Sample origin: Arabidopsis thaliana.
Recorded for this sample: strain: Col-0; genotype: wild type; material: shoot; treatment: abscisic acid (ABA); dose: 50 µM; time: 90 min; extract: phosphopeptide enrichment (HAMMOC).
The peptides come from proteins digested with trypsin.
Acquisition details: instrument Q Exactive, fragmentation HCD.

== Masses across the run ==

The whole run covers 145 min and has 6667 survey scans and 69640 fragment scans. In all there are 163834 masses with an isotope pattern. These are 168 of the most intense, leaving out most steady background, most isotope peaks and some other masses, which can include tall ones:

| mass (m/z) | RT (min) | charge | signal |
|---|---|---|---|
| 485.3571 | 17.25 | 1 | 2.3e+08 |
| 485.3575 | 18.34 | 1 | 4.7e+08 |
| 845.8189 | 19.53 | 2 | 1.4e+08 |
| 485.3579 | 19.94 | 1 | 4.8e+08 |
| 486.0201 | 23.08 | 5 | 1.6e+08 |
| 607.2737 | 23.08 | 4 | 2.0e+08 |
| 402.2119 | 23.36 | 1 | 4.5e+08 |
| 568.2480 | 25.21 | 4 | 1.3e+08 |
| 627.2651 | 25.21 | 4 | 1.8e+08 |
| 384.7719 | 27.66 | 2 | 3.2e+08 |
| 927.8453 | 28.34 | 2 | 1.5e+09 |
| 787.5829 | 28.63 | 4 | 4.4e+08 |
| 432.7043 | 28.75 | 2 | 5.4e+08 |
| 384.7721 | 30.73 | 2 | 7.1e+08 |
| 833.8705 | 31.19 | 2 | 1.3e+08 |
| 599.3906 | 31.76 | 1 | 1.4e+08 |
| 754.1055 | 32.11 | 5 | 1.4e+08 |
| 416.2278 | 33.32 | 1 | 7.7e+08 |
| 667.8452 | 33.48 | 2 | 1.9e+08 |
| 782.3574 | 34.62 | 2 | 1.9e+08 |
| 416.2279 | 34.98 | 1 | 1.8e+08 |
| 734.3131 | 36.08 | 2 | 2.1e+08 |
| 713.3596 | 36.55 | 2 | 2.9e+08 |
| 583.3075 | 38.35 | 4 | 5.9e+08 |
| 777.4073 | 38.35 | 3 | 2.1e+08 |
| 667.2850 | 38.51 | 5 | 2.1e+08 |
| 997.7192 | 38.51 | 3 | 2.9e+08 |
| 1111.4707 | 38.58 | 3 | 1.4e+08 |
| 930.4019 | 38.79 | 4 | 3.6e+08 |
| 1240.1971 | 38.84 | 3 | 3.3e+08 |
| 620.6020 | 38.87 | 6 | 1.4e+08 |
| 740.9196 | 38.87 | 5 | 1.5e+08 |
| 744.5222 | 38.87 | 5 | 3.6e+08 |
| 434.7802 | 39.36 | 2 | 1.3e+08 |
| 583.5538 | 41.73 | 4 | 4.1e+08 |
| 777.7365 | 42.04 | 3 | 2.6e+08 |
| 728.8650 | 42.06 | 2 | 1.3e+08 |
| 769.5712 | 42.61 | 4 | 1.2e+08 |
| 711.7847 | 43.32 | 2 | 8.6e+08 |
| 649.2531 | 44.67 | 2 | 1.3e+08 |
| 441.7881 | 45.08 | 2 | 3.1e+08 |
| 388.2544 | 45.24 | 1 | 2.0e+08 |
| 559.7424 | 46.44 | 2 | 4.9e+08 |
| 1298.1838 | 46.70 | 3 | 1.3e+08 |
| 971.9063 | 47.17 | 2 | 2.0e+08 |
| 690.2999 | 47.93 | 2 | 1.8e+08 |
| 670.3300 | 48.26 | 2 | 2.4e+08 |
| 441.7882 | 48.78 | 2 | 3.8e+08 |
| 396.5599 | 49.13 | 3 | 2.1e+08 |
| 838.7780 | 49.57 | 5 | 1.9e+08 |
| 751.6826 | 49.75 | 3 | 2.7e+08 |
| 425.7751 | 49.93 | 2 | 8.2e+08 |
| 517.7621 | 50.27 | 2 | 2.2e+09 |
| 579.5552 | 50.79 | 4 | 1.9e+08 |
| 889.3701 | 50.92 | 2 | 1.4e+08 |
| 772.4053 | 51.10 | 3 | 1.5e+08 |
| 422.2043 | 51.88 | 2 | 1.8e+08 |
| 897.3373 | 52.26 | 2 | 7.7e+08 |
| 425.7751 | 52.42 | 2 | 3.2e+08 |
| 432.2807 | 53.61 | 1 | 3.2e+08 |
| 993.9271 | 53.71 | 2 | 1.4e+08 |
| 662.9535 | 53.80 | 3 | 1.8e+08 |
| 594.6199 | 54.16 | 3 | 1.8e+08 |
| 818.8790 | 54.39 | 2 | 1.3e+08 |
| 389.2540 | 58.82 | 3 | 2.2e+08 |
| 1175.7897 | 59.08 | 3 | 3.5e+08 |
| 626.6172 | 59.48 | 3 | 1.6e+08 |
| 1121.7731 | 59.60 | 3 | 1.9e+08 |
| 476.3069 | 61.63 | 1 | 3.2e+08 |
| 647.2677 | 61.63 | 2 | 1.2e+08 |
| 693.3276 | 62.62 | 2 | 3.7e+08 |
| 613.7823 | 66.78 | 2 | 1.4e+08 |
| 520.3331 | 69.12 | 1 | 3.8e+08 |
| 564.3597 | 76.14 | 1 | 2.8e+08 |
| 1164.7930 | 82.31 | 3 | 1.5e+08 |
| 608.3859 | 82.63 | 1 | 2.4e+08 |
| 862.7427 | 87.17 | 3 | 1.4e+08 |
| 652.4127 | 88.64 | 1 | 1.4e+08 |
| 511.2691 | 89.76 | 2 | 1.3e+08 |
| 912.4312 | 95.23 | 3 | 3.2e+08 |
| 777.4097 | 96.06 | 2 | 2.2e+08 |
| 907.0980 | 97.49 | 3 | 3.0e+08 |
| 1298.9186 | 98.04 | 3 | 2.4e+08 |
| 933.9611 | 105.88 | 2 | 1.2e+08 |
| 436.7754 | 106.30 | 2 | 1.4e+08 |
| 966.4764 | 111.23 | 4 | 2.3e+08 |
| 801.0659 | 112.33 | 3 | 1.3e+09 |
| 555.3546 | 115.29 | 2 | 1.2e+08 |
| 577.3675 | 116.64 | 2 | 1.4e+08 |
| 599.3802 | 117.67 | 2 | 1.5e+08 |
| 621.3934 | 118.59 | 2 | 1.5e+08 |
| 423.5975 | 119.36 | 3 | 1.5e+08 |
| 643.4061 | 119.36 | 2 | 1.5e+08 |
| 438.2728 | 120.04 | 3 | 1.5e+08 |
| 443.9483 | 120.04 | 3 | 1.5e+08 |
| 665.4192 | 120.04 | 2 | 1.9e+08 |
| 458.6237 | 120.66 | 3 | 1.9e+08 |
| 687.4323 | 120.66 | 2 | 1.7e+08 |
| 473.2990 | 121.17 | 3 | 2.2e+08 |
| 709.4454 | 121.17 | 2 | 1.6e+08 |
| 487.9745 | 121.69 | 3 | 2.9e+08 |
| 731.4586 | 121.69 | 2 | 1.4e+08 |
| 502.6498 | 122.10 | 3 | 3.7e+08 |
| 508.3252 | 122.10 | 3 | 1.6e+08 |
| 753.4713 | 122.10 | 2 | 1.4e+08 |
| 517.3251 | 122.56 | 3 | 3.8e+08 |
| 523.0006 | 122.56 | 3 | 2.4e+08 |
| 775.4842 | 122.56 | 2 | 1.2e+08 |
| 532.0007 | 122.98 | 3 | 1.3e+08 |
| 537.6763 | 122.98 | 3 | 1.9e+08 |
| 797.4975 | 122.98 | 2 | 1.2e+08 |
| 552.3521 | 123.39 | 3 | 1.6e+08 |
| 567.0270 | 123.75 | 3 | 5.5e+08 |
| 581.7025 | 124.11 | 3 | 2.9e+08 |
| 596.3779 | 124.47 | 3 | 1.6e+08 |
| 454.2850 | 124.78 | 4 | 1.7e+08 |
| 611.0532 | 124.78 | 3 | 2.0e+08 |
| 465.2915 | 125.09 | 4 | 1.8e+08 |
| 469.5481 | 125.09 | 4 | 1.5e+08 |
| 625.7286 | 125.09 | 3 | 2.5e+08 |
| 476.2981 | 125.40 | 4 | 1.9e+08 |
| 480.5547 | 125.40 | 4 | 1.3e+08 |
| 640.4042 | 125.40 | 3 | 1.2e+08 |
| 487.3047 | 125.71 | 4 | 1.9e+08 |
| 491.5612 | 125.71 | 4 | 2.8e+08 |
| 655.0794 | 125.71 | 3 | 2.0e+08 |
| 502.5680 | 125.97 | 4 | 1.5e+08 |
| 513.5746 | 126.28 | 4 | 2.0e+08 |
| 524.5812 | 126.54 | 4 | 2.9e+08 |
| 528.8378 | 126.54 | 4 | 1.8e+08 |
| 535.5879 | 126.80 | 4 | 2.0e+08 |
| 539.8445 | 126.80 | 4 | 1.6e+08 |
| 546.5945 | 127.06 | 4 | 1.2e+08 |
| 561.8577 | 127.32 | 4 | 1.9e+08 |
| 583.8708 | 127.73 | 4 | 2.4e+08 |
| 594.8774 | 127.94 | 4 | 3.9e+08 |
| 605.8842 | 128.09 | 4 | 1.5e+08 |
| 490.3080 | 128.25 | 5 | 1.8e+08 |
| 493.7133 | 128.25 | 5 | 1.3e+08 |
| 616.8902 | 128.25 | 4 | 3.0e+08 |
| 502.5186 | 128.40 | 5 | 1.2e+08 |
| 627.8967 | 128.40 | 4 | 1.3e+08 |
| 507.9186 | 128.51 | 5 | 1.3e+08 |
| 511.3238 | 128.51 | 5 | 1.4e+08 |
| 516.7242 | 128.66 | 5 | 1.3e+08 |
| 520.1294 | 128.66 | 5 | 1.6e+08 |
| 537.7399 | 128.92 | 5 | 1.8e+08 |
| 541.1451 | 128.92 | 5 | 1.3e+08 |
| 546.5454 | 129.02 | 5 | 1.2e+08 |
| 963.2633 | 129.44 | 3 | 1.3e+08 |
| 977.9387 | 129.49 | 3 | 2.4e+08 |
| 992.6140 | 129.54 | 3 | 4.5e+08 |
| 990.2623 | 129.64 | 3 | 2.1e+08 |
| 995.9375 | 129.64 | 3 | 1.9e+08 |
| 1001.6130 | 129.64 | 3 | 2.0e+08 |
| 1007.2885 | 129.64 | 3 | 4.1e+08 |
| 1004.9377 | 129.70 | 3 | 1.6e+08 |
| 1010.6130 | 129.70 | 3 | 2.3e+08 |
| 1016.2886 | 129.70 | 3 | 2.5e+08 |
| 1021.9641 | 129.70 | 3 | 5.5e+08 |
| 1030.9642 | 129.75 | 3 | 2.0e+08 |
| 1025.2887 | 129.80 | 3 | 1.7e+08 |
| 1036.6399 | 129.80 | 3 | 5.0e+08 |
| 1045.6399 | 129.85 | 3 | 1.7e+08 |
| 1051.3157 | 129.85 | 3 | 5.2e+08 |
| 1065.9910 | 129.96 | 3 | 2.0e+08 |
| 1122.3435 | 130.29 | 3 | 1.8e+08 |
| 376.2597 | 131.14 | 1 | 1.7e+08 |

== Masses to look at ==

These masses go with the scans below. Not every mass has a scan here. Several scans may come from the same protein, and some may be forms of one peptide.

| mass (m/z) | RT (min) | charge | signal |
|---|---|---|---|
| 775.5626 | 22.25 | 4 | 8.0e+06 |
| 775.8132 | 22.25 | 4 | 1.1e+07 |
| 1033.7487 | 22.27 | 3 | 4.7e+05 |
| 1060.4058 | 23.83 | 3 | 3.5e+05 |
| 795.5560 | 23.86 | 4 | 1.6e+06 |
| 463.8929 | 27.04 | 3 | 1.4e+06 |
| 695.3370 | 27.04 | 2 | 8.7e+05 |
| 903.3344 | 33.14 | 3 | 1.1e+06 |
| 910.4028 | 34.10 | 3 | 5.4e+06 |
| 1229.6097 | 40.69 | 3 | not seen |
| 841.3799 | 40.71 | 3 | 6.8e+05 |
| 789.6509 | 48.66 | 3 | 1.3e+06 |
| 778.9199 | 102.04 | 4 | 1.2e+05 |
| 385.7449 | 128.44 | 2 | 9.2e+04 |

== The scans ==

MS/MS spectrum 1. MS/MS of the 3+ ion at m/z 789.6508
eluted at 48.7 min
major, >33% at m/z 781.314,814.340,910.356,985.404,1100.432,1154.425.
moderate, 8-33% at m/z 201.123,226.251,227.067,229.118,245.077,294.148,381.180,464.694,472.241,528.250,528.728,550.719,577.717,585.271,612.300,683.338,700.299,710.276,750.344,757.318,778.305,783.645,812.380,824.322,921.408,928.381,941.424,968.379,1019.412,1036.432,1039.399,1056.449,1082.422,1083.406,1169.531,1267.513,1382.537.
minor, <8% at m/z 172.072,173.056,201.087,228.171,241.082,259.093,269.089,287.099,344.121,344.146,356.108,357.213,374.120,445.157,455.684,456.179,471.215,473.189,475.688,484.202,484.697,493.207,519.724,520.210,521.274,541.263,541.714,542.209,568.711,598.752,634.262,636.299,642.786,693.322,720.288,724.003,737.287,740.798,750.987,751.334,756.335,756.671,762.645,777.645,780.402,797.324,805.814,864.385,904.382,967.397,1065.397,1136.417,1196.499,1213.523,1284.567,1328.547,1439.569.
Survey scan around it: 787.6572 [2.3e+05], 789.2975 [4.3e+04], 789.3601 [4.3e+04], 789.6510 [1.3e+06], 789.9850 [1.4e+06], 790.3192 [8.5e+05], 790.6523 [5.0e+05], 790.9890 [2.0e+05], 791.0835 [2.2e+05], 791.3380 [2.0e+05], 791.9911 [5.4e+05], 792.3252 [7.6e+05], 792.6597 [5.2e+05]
Fragment assignments: 1154.425 b10, 1100.432 y11, 814.340 y8, 910.356 b8, 985.404 y10, 781.314 b7, 757.318 y7, 1056.449 b10-H3PO4, 1083.406 y11-NH3, 381.180 y3, 700.299 y6, 585.271 y5, 1039.399 b9, 928.381 y9, 577.717 b10^2, 812.380 b8-H3PO4, 1267.513 b11, 612.300 b6-H3PO4, 683.338 b7-H3PO4, 783.645 p-H2O^3, 1036.432 y11-CH4SO, 201.123 int VE-CO, 750.344 y8-CH4SO, 245.077 int ED, 528.728 b10-H3PO4^2, 1382.537 b12, 229.118 int VE, 968.379 y10-NH3, 941.424 b9-H3PO4, 472.241 b4, 294.148 y2, 550.719 y11^2, 1082.422 y11-H2O, 528.250 y4, 921.408 y10-CH4SO, 227.067 int ED-H2O, 710.276 b6, 1169.531 b11-H3PO4, 464.694 y9^2, 493.207 y10^2, 805.814 b15^2, 542.209 y11-NH3^2, 357.213 b3, 693.322 y7-CH4SO, 356.108 int EED-H2O, 374.120 int EED, 1136.417 b10-H2O, 636.299 y6-CH4SO, 455.684 b8^2, 521.274 y5-CH4SO, 259.093 int EE, 344.146 int VED, 473.189 int EDID, 456.179 y9-NH3^2, 172.072 int GN, 1439.569 b13, 541.263 b5-H3PO4, 287.099 int DGN, 1328.547 y13, 241.082 int EE-H2O, 1213.523 y12, 201.087 int AE, 967.397 y10-H2O, 173.056 int DG, 484.202 y10-H2O^2, 1284.567 b12-H3PO4, 1196.499 y12-NH3, 471.215 b9-H3PO4^2, 864.385 y9-CH4SO, 484.697 y10-NH3^2, 634.262 b11^2, 228.171 b2, 445.157 int AEED, 642.786 b12-H3PO4^2, 720.288 b13^2, 344.121 int DGNG, 541.714 y11-H2O^2, 598.752 y12-NH3^2, 568.711 b10-H2O^2
Match: KVEDS(ph)AAEEDIDGNGGDGFSM(ox)K (prob. 99%)
From: Amino acid transporter transmembrane domain-containing protein (C24_LOCUS20807, A0A5S9Y0N9)

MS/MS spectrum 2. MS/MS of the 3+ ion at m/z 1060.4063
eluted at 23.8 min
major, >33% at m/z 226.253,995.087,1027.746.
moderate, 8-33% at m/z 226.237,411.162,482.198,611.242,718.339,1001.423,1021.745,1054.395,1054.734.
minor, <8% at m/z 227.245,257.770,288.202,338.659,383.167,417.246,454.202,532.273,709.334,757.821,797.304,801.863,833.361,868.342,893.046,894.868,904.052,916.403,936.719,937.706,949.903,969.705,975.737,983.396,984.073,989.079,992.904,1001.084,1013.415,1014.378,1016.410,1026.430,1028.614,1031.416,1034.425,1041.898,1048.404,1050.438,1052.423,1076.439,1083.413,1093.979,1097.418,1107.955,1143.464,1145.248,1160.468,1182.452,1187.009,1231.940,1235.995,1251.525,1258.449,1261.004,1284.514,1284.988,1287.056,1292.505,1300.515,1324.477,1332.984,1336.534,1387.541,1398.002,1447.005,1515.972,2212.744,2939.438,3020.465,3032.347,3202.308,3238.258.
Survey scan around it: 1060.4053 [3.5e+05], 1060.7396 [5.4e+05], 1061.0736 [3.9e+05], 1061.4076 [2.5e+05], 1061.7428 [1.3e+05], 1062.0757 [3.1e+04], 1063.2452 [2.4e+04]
Fragment assignments: 1027.746 p-H3PO4^3, 1054.734 p-NH3^3, 718.339 y6, 611.242 b6, 482.198 b5, 411.162 b4, 1054.395 p-H2O^3, 417.246 y3, 1083.413 b20^2, 797.304 b8, 288.202 y2, 833.361 y7, 1041.898 y17^2, 1235.995 y22-H3PO4^2, 383.167 a4, 1097.418 b11, 757.821 y12^2, 1182.452 b22-H3PO4^2, 916.403 y8-H3PO4, 868.342 b9, 1014.378 y8, 992.904 y17-H3PO4^2, 454.202 a5, 1034.425 b20-H3PO4^2, 532.273 y4, 1284.988 y22^2, 1160.468 y10-H3PO4, 1258.449 y10, 801.863 y14-H3PO4^2, 1300.515 y23-H3PO4^2, 1324.477 b24^2, 1332.984 b25-H3PO4^2
Match: SGEHAEGEANDS(ph)QSGEKKEDT(ph)DGEDEIR (prob. 50%) / SGEHAEGEANDSQS(ph)GEKKEDT(ph)DGEDEIR (prob. 45%)
The fragments leave the site open.
From: Probable disease resistance protein At5g45510 (At5g45510, Q8VZC7)

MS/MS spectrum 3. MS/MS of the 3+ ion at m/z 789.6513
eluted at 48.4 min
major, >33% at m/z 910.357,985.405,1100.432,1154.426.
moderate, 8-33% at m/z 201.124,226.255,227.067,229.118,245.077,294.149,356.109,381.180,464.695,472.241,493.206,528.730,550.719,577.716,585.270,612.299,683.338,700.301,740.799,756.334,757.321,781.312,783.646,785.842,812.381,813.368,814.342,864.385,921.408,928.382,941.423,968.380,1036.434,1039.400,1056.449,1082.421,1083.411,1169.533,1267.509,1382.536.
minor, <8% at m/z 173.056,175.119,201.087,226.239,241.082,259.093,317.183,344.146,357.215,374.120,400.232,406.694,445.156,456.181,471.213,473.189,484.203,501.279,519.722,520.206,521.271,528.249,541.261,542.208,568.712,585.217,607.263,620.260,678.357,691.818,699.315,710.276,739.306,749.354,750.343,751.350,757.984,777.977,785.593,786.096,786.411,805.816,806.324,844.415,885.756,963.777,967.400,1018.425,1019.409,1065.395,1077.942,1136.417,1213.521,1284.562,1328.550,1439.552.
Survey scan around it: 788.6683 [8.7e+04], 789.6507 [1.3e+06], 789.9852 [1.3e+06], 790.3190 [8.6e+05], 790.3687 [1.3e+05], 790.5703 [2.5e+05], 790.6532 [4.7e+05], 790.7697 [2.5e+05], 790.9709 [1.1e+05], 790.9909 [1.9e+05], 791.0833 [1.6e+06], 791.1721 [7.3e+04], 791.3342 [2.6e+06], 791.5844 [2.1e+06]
The same precursor as scan 1 and at about the same time. Recurring here: scan 1's y9, y9^2, y10, y10^2, y11, y11^2, y12 and y13.
Fragment assignments: 1154.426 b10, 1100.432 y11, 985.405 y10, 910.357 b8, 1056.449 b10-H3PO4, 814.342 y8, 781.312 b7, 928.382 y9, 381.180 y3, 585.270 y5, 1039.400 b9, 757.321 y7, 1083.411 y11-NH3, 201.124 int VE-CO, 1036.434 y11-CH4SO, 683.338 b7-H3PO4, 812.381 b8-H3PO4, 493.206 y10^2, 245.077 int ED, 1267.509 b11, 577.716 b10^2, 528.730 b10-H3PO4^2, 1082.421 y11-H2O, 612.299 b6-H3PO4, 968.380 y10-NH3, 921.408 y10-CH4SO, 700.301 y6, 550.719 y11^2, 229.118 int VE, 783.646 p-H2O^3, 1382.536 b12, 864.385 y9-CH4SO, 356.109 int EED-H2O, 1169.533 b11-H3PO4, 227.067 int ED-H2O, 472.241 b4, 294.149 y2, 941.423 b9-H3PO4, 464.695 y9^2, 528.249 y4, 344.146 int VED, 1136.417 b10-H2O, 374.120 int EED, 406.694 b8-H3PO4^2, 607.263 y12^2, 750.343 y8-CH4SO, 357.215 b3, 1439.552 b13, 521.271 y5-CH4SO, 542.208 y11-NH3^2, 173.056 int DG, 710.276 b6, 317.183 y3-CH4SO, 967.400 y10-H2O, 1284.562 b12-H3PO4, 473.189 int EDID, 1213.521 y12, 806.324 b15^2+i, 241.082 int EE-H2O, 520.206 b9^2, 259.093 int EE, 456.181 y9-NH3^2, 568.712 b10-H2O^2, 201.087 int AE, 541.261 b5-H3PO4, 805.816 b15^2, 739.306 y7-H2O, 445.156 int AEED, 484.203 y10-H2O^2, 1328.550 y13, 471.213 b9-H3PO4^2
Match: KVEDS(ph)AAEEDIDGNGGDGFSM(ox)K (prob. 99%)
From: Amino acid transporter transmembrane domain-containing protein (C24_LOCUS20807, A0A5S9Y0N9)

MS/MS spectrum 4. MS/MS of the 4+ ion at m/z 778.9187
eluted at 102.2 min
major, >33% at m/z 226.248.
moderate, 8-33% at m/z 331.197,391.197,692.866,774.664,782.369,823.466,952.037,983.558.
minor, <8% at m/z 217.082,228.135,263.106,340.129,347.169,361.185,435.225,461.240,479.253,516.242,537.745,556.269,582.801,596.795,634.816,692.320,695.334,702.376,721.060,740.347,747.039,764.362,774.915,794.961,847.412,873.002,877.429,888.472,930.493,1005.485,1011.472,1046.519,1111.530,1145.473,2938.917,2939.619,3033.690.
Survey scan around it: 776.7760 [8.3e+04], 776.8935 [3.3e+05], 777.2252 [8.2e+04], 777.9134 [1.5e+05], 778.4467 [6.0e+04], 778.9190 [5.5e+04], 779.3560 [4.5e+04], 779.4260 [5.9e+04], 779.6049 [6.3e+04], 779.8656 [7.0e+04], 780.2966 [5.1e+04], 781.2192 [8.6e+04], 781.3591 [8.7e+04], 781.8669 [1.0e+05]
Fragment assignments: 952.037 y19^2, 823.466 y16^2, 331.197 y3, 782.369 b7, 983.558 y10, 774.664 p-NH3^4, 596.795 b11-H2O^2, 877.429 b8-H2O, 873.002 y17^2, 794.961 y15^2, 774.915 p-NH3^4+i, 764.362 b7-H2O, 1111.530 b10, 695.334 b6, 556.269 b10^2
Match: HVLESESIDTVGTVGILELHPGAINSIPSK (prob. 90%)
From: Ureidoglycolate hydrolase (UAH, Q8VXY9)

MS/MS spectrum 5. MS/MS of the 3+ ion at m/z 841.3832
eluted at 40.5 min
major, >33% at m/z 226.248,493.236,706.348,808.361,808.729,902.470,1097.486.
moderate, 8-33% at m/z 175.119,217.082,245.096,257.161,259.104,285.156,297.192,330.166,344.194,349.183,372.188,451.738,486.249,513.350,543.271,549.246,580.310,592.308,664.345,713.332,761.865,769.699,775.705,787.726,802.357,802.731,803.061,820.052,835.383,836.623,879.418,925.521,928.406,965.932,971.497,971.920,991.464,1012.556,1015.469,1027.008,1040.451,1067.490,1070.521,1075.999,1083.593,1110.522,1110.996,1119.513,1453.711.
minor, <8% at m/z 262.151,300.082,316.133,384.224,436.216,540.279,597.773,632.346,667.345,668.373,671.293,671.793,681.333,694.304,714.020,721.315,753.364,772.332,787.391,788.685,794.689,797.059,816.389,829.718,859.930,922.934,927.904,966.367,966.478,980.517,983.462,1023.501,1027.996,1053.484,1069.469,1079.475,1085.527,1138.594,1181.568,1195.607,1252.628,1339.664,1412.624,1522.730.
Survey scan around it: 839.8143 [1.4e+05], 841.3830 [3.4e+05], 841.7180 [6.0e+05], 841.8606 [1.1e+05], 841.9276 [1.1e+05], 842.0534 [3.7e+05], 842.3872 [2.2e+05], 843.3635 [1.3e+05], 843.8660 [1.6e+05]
Fragment assignments: 808.729 p-H3PO4^3, 1097.486 b10, 713.332 y13^2, 664.345 y13-H3PO4^2, 835.383 p-H2O^3, 513.350 y4, 175.119 y1, 330.166 b3, 1012.556 y10-H3PO4, 820.052 p-CH4SO^3, 217.082 b2, 925.521 y9-H3PO4, 1083.593 y11-H3PO4, 971.920 y18^2, 1110.522 y10, 580.310 b5, 928.406 y17^2, 1040.451 y19^2, 549.246 b10^2, 991.464 y19-H3PO4^2, 879.418 y17-H3PO4^2, 597.773 b11^2, 1079.475 b10-H2O, 966.478 y8, 671.793 b12^2+i, 1023.501 y9, 1412.624 b13, 1181.568 y11, 922.934 y18-H3PO4^2, 681.333 y13-CH4SO^2, 671.293 b12^2, 316.133 int PM(ox)A, 667.345 b6
Match: SEILHSSNNDPM(ox)ASGSAS(ph)QPLKR (prob. 70%) / SEILHSSNNDPM(ox)ASGS(ph)ASQPLKR (prob. 25%)
The fragments leave the site open.
From: H15 domain-containing protein (C24_LOCUS13037, A0A5S9XER3)

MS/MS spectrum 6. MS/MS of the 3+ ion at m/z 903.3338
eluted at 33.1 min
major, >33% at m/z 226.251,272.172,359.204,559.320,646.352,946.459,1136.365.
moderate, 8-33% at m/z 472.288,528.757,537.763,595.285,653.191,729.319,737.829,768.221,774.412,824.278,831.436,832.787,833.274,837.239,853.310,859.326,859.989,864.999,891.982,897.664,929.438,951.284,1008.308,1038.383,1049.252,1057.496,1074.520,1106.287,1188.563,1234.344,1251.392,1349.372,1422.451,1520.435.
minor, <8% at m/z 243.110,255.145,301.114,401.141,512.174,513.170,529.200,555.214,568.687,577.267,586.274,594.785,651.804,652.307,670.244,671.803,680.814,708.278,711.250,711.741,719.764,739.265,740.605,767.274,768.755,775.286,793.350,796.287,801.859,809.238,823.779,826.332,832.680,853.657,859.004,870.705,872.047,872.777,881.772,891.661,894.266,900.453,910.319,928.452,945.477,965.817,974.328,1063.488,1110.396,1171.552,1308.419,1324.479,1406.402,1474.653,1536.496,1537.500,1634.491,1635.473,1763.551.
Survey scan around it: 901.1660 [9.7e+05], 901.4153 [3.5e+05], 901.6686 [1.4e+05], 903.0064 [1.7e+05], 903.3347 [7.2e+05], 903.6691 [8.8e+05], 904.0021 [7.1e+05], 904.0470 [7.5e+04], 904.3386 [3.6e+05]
Fragment assignments: -
Match: no reliable match

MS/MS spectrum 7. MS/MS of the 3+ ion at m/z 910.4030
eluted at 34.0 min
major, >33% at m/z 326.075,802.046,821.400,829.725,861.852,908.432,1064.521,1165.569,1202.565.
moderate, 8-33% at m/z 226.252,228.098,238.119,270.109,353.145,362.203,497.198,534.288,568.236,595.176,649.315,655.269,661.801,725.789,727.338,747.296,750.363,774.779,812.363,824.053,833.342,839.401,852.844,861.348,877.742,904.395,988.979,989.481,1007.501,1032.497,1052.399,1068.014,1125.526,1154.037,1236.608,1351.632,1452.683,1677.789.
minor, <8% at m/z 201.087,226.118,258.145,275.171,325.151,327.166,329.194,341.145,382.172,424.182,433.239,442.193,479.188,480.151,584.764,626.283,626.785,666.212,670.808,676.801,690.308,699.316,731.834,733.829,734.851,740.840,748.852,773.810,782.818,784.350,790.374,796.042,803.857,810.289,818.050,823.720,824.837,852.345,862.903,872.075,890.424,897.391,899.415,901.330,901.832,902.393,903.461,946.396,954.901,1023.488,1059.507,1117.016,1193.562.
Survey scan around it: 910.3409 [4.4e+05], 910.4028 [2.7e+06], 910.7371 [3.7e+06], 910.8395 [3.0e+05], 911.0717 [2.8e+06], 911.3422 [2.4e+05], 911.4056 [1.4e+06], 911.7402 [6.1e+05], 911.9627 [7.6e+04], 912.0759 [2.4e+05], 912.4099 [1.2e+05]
Fragment assignments: 908.432 y9, 1064.521 y11, 326.075 b3, 1202.565 y25^2, 802.046 y25^3, 821.400 y8, 1165.569 y12, 861.852 b18^2, 1032.497 y21^2, 750.363 y7, 1068.014 y22^2, 904.395 p-H2O^3, 877.742 p-H3PO4^3, 568.236 b7-H3PO4, 839.401 y17^2, 1007.501 y10, 534.288 y5, 989.481 y10-H2O, 595.176 b6, 362.203 y3, 228.098 b3-H3PO4, 1236.608 y13, 1125.526 y23^2, 1677.789 y17, 988.979 y20^2, 649.315 y6, 852.844 b18-H2O^2, 1154.037 y24^2, 270.109 int PGD, 1351.632 y14, 833.342 b17^2, 747.296 b15^2, 1452.683 y15, 655.269 b8-H3PO4, 1052.399 b11, 497.198 b6-H3PO4, 782.818 b16^2, 382.172 b5-H3PO4, 226.118 int PQ, 442.193 int PQTD, 1193.562 y25-H2O^2, 954.901 b20^2, 946.396 b20-NH3^2, 733.829 b16-H3PO4^2, 433.239 y4, 784.350 b17-H3PO4^2, 1059.507 y22-NH3^2, 325.151 b4-H3PO4, 258.145 y2-NH3, 480.151 b5, 327.166 int PQT, 773.810 b16-H2O^2, 275.171 y2, 666.212 b7, 341.145 int PGDA, 890.424 y9-H2O, 1023.488 y21-H2O^2, 1117.016 y23-NH3^2
Match: SGT(ph)PGDASGNKPQTDATGVSATDTASQK (prob. 80%) / S(ph)GTPGDASGNKPQTDATGVSATDTASQK (prob. 20%)
The fragments leave the site open.
From: Putative DNA-binding protein At1g48610 (At1g48610, Q94AD1)

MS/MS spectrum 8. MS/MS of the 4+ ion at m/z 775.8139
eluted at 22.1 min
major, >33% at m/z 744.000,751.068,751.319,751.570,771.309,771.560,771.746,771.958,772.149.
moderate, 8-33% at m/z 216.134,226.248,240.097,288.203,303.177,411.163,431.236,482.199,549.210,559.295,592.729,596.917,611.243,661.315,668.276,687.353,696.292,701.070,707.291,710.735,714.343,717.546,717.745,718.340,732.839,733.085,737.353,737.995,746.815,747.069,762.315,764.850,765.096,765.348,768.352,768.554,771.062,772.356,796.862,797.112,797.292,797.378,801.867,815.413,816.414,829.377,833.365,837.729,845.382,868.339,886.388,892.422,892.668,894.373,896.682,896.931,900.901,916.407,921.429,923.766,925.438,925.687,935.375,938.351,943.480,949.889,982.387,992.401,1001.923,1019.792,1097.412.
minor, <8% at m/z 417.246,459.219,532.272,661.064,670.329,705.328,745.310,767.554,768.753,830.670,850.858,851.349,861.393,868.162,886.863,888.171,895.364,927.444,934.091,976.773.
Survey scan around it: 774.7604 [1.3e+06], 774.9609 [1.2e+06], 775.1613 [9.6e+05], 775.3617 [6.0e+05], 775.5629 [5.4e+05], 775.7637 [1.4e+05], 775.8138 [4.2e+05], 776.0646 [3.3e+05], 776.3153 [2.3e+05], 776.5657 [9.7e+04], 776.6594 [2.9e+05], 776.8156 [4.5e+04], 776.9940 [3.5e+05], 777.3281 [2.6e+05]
Fragment assignments: 751.319 p-H3PO4^4+i, 751.570 p-H3PO4^4+2i, 751.068 p-H3PO4^4, 771.560 p-NH3^4+i, 771.309 p-NH3^4, 894.373 y15^2, 845.382 y15-H3PO4^2, 288.203 y2, 549.210 b11^2, 868.339 b9, 771.062 p-H2O^4, 718.340 y6, 611.243 b6, 592.729 b12^2, 833.365 y7, 916.407 y8-H3PO4, 411.163 b4, 482.199 b5, 949.889 y16-NH3^2, 801.867 y14-H3PO4^2, 1097.412 b11, 982.387 b10, 1001.923 y17^2, 661.315 y5, 707.291 y25^4, 850.858 y14^2, 532.272 y4, 417.246 y3
Match: SGEHAEGEANDSQSGEKKEDT(ph)DGEDEIR with an M+1 precursor (prob. 98%)
From: Probable disease resistance protein At5g45510 (At5g45510, Q8VZC7)

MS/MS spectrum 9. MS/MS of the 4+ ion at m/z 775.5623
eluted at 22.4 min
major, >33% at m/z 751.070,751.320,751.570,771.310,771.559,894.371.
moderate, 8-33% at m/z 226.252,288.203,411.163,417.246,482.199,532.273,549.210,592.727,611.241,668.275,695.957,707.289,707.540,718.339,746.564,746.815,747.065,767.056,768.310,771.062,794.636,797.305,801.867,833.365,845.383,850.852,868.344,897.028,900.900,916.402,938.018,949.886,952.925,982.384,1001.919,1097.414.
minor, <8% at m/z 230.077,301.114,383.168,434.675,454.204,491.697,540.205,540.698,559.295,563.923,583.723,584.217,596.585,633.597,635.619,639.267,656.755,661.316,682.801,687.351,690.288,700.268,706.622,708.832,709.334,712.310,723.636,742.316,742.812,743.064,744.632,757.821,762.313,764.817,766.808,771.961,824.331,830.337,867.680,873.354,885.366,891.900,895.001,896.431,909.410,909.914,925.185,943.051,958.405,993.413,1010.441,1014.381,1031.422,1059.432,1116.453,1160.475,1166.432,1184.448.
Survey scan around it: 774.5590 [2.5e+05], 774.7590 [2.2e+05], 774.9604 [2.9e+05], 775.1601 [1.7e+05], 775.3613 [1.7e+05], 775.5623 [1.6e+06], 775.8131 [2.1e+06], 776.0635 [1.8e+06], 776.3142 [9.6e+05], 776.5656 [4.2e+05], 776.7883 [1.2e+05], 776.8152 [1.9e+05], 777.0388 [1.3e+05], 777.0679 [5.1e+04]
Fragment assignments: 751.320 p-H3PO4^4+i, 751.570 p-H3PO4^4+2i, 751.070 p-H3PO4^4, 771.310 p-NH3^4, 771.559 p-NH3^4+i, 894.371 y15^2, 288.203 y2, 868.344 b9, 797.305 b8, 771.062 p-H2O^4, 845.383 y15-H3PO4^2, 718.339 y6, 549.210 b11^2, 611.241 b6, 411.163 b4, 707.540 y25^4+i, 833.365 y7, 482.199 b5, 592.727 b12^2, 1097.414 b11, 916.402 y8-H3PO4, 707.289 y25^4, 801.867 y14-H3PO4^2, 949.886 y16-NH3^2, 532.273 y4, 897.028 y24^3, 952.925 y17-H3PO4^2, 1001.919 y17^2, 850.852 y14^2, 938.018 b26^3, 982.384 b10, 768.310 y20^3, 695.957 b20^3, 417.246 y3, 794.636 b22^3, 1184.448 b12, 583.723 b12-H2O^2, 958.405 y16^2, 383.168 a4, 909.914 y16-H3PO4^2+i, 1010.441 y18-H3PO4^2, 661.316 y5, 757.821 y12^2, 1059.432 y18^2, 873.354 y23^3, 230.077 int ND, 706.622 y18^3, 584.217 b12-NH3^2, 491.697 b10^2, 885.366 y15-H2O^2, 909.410 y16-H3PO4^2, 1166.432 b12-H2O, 700.268 b14^2, 454.204 a5, 596.585 y15^3, 540.698 b11-NH3^2, 301.114 int AND, 540.205 b11-H2O^2, 639.267 y16^3, 1160.475 y10-H3PO4, 830.337 y22^3, 1014.381 y8, 895.001 b25^3, 434.675 b9^2, 1116.453 y19^2, 744.632 y19^3, 709.334 y12-H3PO4^2+i, 993.413 y17-NH3^2, 708.832 y12-H3PO4^2, 656.755 b13^2, 1031.422 y9-H3PO4
Match: SGEHAEGEANDSQSGEKKEDT(ph)DGEDEIR (prob. 99%)
From: Probable disease resistance protein At5g45510 (At5g45510, Q8VZC7)

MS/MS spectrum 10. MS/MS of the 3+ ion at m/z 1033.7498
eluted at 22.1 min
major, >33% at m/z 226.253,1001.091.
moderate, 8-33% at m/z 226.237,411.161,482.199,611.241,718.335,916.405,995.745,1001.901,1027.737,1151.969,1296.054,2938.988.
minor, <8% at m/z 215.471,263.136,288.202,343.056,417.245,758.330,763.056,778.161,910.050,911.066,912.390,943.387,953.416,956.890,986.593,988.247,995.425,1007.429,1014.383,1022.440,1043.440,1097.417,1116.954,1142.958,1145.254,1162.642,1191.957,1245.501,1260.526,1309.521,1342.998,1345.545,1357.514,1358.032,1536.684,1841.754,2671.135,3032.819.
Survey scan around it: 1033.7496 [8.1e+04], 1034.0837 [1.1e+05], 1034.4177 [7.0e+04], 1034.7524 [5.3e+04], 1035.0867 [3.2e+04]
The same neutral mass as scan 9, in a different charge state and at about the same time. Recurring here: that scan's b4, b5, b6, b11, y2, y3, y6 and y8.
Fragment assignments: 1001.091 p-H3PO4^3, 1027.737 p-H2O^3, 482.199 b5, 411.161 b4, 718.335 y6, 1151.969 y20^2, 611.241 b6, 1296.054 y24-H3PO4^2, 916.405 y8-H3PO4, 1142.958 y20-H2O^2, 1097.417 b11, 288.202 y2, 417.245 y3, 1260.526 y23-H3PO4^2, 1309.521 y23^2, 1043.440 b20^2, 1014.383 y8, 912.390 b18-H2O^2
Match: SGEHAEGEANDSQSGEKKEDT(ph)DGEDEIR (prob. 90%)
From: Probable disease resistance protein At5g45510 (At5g45510, Q8VZC7)

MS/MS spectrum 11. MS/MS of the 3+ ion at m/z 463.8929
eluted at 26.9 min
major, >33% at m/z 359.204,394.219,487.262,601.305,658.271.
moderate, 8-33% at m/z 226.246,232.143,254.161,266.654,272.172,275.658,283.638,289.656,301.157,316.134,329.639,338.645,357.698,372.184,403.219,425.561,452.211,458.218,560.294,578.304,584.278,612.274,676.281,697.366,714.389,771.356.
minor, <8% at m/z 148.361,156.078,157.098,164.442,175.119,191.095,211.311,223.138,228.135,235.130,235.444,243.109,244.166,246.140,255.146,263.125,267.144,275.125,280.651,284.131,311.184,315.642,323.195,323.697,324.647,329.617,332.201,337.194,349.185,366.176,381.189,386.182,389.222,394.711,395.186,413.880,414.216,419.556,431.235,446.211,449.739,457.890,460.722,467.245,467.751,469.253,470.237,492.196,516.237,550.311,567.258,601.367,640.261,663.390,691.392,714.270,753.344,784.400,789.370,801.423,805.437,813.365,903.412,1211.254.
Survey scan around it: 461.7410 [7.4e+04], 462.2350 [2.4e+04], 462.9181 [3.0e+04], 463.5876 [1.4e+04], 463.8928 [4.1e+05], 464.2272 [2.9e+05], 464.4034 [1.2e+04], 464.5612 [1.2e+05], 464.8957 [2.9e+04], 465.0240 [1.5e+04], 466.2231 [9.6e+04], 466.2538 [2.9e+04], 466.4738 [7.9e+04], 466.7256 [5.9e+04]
Fragment assignments: 601.305 y5, 658.271 b6-H2O, 487.262 y4, 359.204 y3, 394.219 b4-H3PO4, 254.161 b2, 272.172 y2, 714.389 y6, 584.278 y5-NH3, 676.281 b6, 578.304 b6-H3PO4, 357.698 y6^2, 338.645 b6^2, 329.639 b6-H2O^2, 452.211 b8^2, 458.218 p-NH3^3, 403.219 b8-H3PO4^2, 771.356 b7-H2O, 301.157 y5^2, 697.366 y6-NH3, 289.656 b6-H3PO4^2, 789.370 b7, 457.890 p-H2O^3, 492.196 b4, 243.109 int NQ, 228.135 int LN, 691.392 b7-H3PO4, 175.119 y1, 246.140 b5-H3PO4^2, 470.237 y4-NH3, 469.253 y4-H2O, 235.130 y4-H2O^2, 784.400 y7-NH3, 903.412 b8, 255.146 y2-NH3, 349.185 y6-NH3^2, 449.739 y8^2, 516.237 b9^2, 311.184 b3, 801.423 y7, 805.437 b8-H3PO4, 386.182 b7-H2O^2, 431.235 p-H3PO4^3, 395.186 b7^2, 467.245 b9-H3PO4^2
Match: RPGT(ph)PSLNQSPR (prob. 99%)
From: Coatomer subunit alpha-2 (At2g21390, Q9SJT9) (or a close relative)

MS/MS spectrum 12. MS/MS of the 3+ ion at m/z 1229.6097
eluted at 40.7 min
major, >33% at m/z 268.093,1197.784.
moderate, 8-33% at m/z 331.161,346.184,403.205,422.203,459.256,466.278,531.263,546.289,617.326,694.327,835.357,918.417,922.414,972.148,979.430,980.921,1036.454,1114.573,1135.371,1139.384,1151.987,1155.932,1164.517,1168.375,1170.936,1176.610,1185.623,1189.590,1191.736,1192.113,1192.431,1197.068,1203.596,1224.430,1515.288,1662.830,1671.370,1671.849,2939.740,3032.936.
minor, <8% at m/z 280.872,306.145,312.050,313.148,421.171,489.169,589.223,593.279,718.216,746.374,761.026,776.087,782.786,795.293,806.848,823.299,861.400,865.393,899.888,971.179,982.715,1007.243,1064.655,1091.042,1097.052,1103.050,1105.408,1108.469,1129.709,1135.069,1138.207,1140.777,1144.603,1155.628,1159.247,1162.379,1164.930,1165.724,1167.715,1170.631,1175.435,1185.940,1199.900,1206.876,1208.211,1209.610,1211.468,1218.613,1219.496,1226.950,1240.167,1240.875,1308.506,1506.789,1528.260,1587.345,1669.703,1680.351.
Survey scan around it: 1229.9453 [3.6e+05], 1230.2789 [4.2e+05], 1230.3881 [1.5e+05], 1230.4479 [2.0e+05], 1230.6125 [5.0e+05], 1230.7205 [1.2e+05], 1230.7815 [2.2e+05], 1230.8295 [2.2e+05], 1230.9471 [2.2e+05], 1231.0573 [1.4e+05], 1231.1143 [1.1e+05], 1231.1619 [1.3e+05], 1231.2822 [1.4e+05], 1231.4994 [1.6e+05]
Fragment assignments: -
Match: no reliable match

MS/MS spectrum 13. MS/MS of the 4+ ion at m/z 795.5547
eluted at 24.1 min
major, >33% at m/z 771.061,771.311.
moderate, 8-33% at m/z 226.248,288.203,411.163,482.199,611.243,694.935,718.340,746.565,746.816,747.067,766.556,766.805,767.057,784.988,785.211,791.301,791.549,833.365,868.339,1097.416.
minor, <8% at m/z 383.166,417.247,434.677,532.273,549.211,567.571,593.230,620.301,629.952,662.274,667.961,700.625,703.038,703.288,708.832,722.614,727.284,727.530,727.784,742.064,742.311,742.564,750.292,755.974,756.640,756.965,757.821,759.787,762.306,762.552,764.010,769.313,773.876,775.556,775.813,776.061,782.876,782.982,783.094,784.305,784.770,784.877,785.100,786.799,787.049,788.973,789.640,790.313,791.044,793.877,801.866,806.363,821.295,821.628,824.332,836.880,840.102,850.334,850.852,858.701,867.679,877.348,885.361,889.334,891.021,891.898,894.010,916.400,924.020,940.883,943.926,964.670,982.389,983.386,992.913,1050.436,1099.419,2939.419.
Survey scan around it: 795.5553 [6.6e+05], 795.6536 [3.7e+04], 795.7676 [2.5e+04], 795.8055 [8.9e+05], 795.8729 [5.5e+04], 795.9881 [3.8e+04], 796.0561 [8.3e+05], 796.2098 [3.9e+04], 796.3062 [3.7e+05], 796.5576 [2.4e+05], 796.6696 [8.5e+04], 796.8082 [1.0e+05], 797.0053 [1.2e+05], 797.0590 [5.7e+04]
Compared with scan 10, the neutral mass is about 79.96 Da heavier. The peaks in common include that scan's b4, b5, b6, b11, y2, y3 and y6.
Fragment assignments: 771.311 p-H3PO4^4+i, 771.061 p-H3PO4^4, 791.549 p-NH3^4+i, 791.301 p-NH3^4, 288.203 y2, 718.340 y6, 868.339 b9, 833.365 y7, 1097.416 b11, 482.199 b5, 411.163 b4, 611.243 b6, 694.935 y17^3, 850.852 y14^2, 821.628 b22^3+i, 791.044 p-H2O^4, 549.211 b11^2, 916.400 y8-H3PO4, 727.530 y25^4+i, 532.273 y4, 992.913 y17-H3PO4^2, 727.784 y25^4+2i, 417.247 y3, 722.614 b20^3, 1099.419 y18^2, 784.305 b16-H3PO4^2, 983.386 b10+i, 982.389 b10, 801.866 y14-H3PO4^2, 821.295 b22^3, 727.284 y25^4, 964.670 b26^3, 593.230 b6-H2O, 1050.436 y18-H3PO4^2, 757.821 y12^2, 708.832 y12-H3PO4^2, 383.166 a4, 434.677 b9^2, 567.571 y14^3, 850.334 b9-H2O, 885.361 y15-H3PO4^2
Match: SGEHAEGEANDSQS(ph)GEKKEDT(ph)DGEDEIR (prob. 90%) / SGEHAEGEANDS(ph)QSGEKKEDT(ph)DGEDEIR (prob. 10%)
The fragments leave the site open.
From: Probable disease resistance protein At5g45510 (At5g45510, Q8VZC7)

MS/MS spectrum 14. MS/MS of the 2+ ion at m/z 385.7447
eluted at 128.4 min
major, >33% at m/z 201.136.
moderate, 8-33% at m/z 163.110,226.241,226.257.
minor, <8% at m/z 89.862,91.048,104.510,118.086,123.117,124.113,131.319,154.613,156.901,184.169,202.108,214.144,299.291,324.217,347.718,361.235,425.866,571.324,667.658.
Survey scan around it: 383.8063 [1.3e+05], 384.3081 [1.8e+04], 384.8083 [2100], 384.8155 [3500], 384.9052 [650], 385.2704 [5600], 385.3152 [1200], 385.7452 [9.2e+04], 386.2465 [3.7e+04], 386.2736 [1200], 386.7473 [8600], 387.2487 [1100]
Fragment assignments: -
Match: no confident match

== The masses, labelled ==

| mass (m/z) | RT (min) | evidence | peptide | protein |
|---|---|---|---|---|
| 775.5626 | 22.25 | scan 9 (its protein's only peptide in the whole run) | SGEHAEGEANDSQSGEKKEDT(ph)DGEDEIR | At5g45510 (rests on one peptide) |
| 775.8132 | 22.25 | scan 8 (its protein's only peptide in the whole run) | SGEHAEGEANDSQSGEKKEDT(ph)DGEDEIR with an M+1 precursor | At5g45510 (rests on one peptide) |
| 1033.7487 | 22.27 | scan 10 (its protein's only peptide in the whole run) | SGEHAEGEANDSQSGEKKEDT(ph)DGEDEIR | At5g45510 (rests on one peptide) |
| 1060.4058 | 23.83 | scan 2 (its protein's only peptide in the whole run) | SGEHAEGEANDS(ph)QSGEKKEDT(ph)DGEDEIR (site uncertain) | At5g45510 (rests on one peptide) |
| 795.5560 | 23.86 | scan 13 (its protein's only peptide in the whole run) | SGEHAEGEANDSQS(ph)GEKKEDT(ph)DGEDEIR (site uncertain) | At5g45510 (rests on one peptide) |
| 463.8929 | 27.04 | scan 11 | RPGT(ph)PSLNQSPR | At2g21390 (or a close relative) |
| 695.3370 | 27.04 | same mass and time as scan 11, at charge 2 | RPGT(ph)PSLNQSPR | At2g21390 (or a close relative) |
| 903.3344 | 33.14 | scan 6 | unlabelled | - |
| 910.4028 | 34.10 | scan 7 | SGT(ph)PGDASGNKPQTDATGVSATDTASQK (site uncertain) | At1g48610 |
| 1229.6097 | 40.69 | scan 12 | unlabelled | - |
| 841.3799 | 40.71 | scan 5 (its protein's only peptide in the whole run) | SEILHSSNNDPM(ox)ASGSAS(ph)QPLKR (site uncertain) | H15 domain-containing protein (A0A5S9XER3) (rests on one peptide) |
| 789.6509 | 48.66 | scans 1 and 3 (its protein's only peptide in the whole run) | KVEDS(ph)AAEEDIDGNGGDGFSM(ox)K | Amino acid transporter transmembrane domain-containing protein (A0A5S9Y0N9) (rests on one peptide) |
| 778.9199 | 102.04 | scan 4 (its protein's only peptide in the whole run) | HVLESESIDTVGTVGILELHPGAINSIPSK | UAH (rests on one peptide) |
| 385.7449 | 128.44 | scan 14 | unlabelled | - |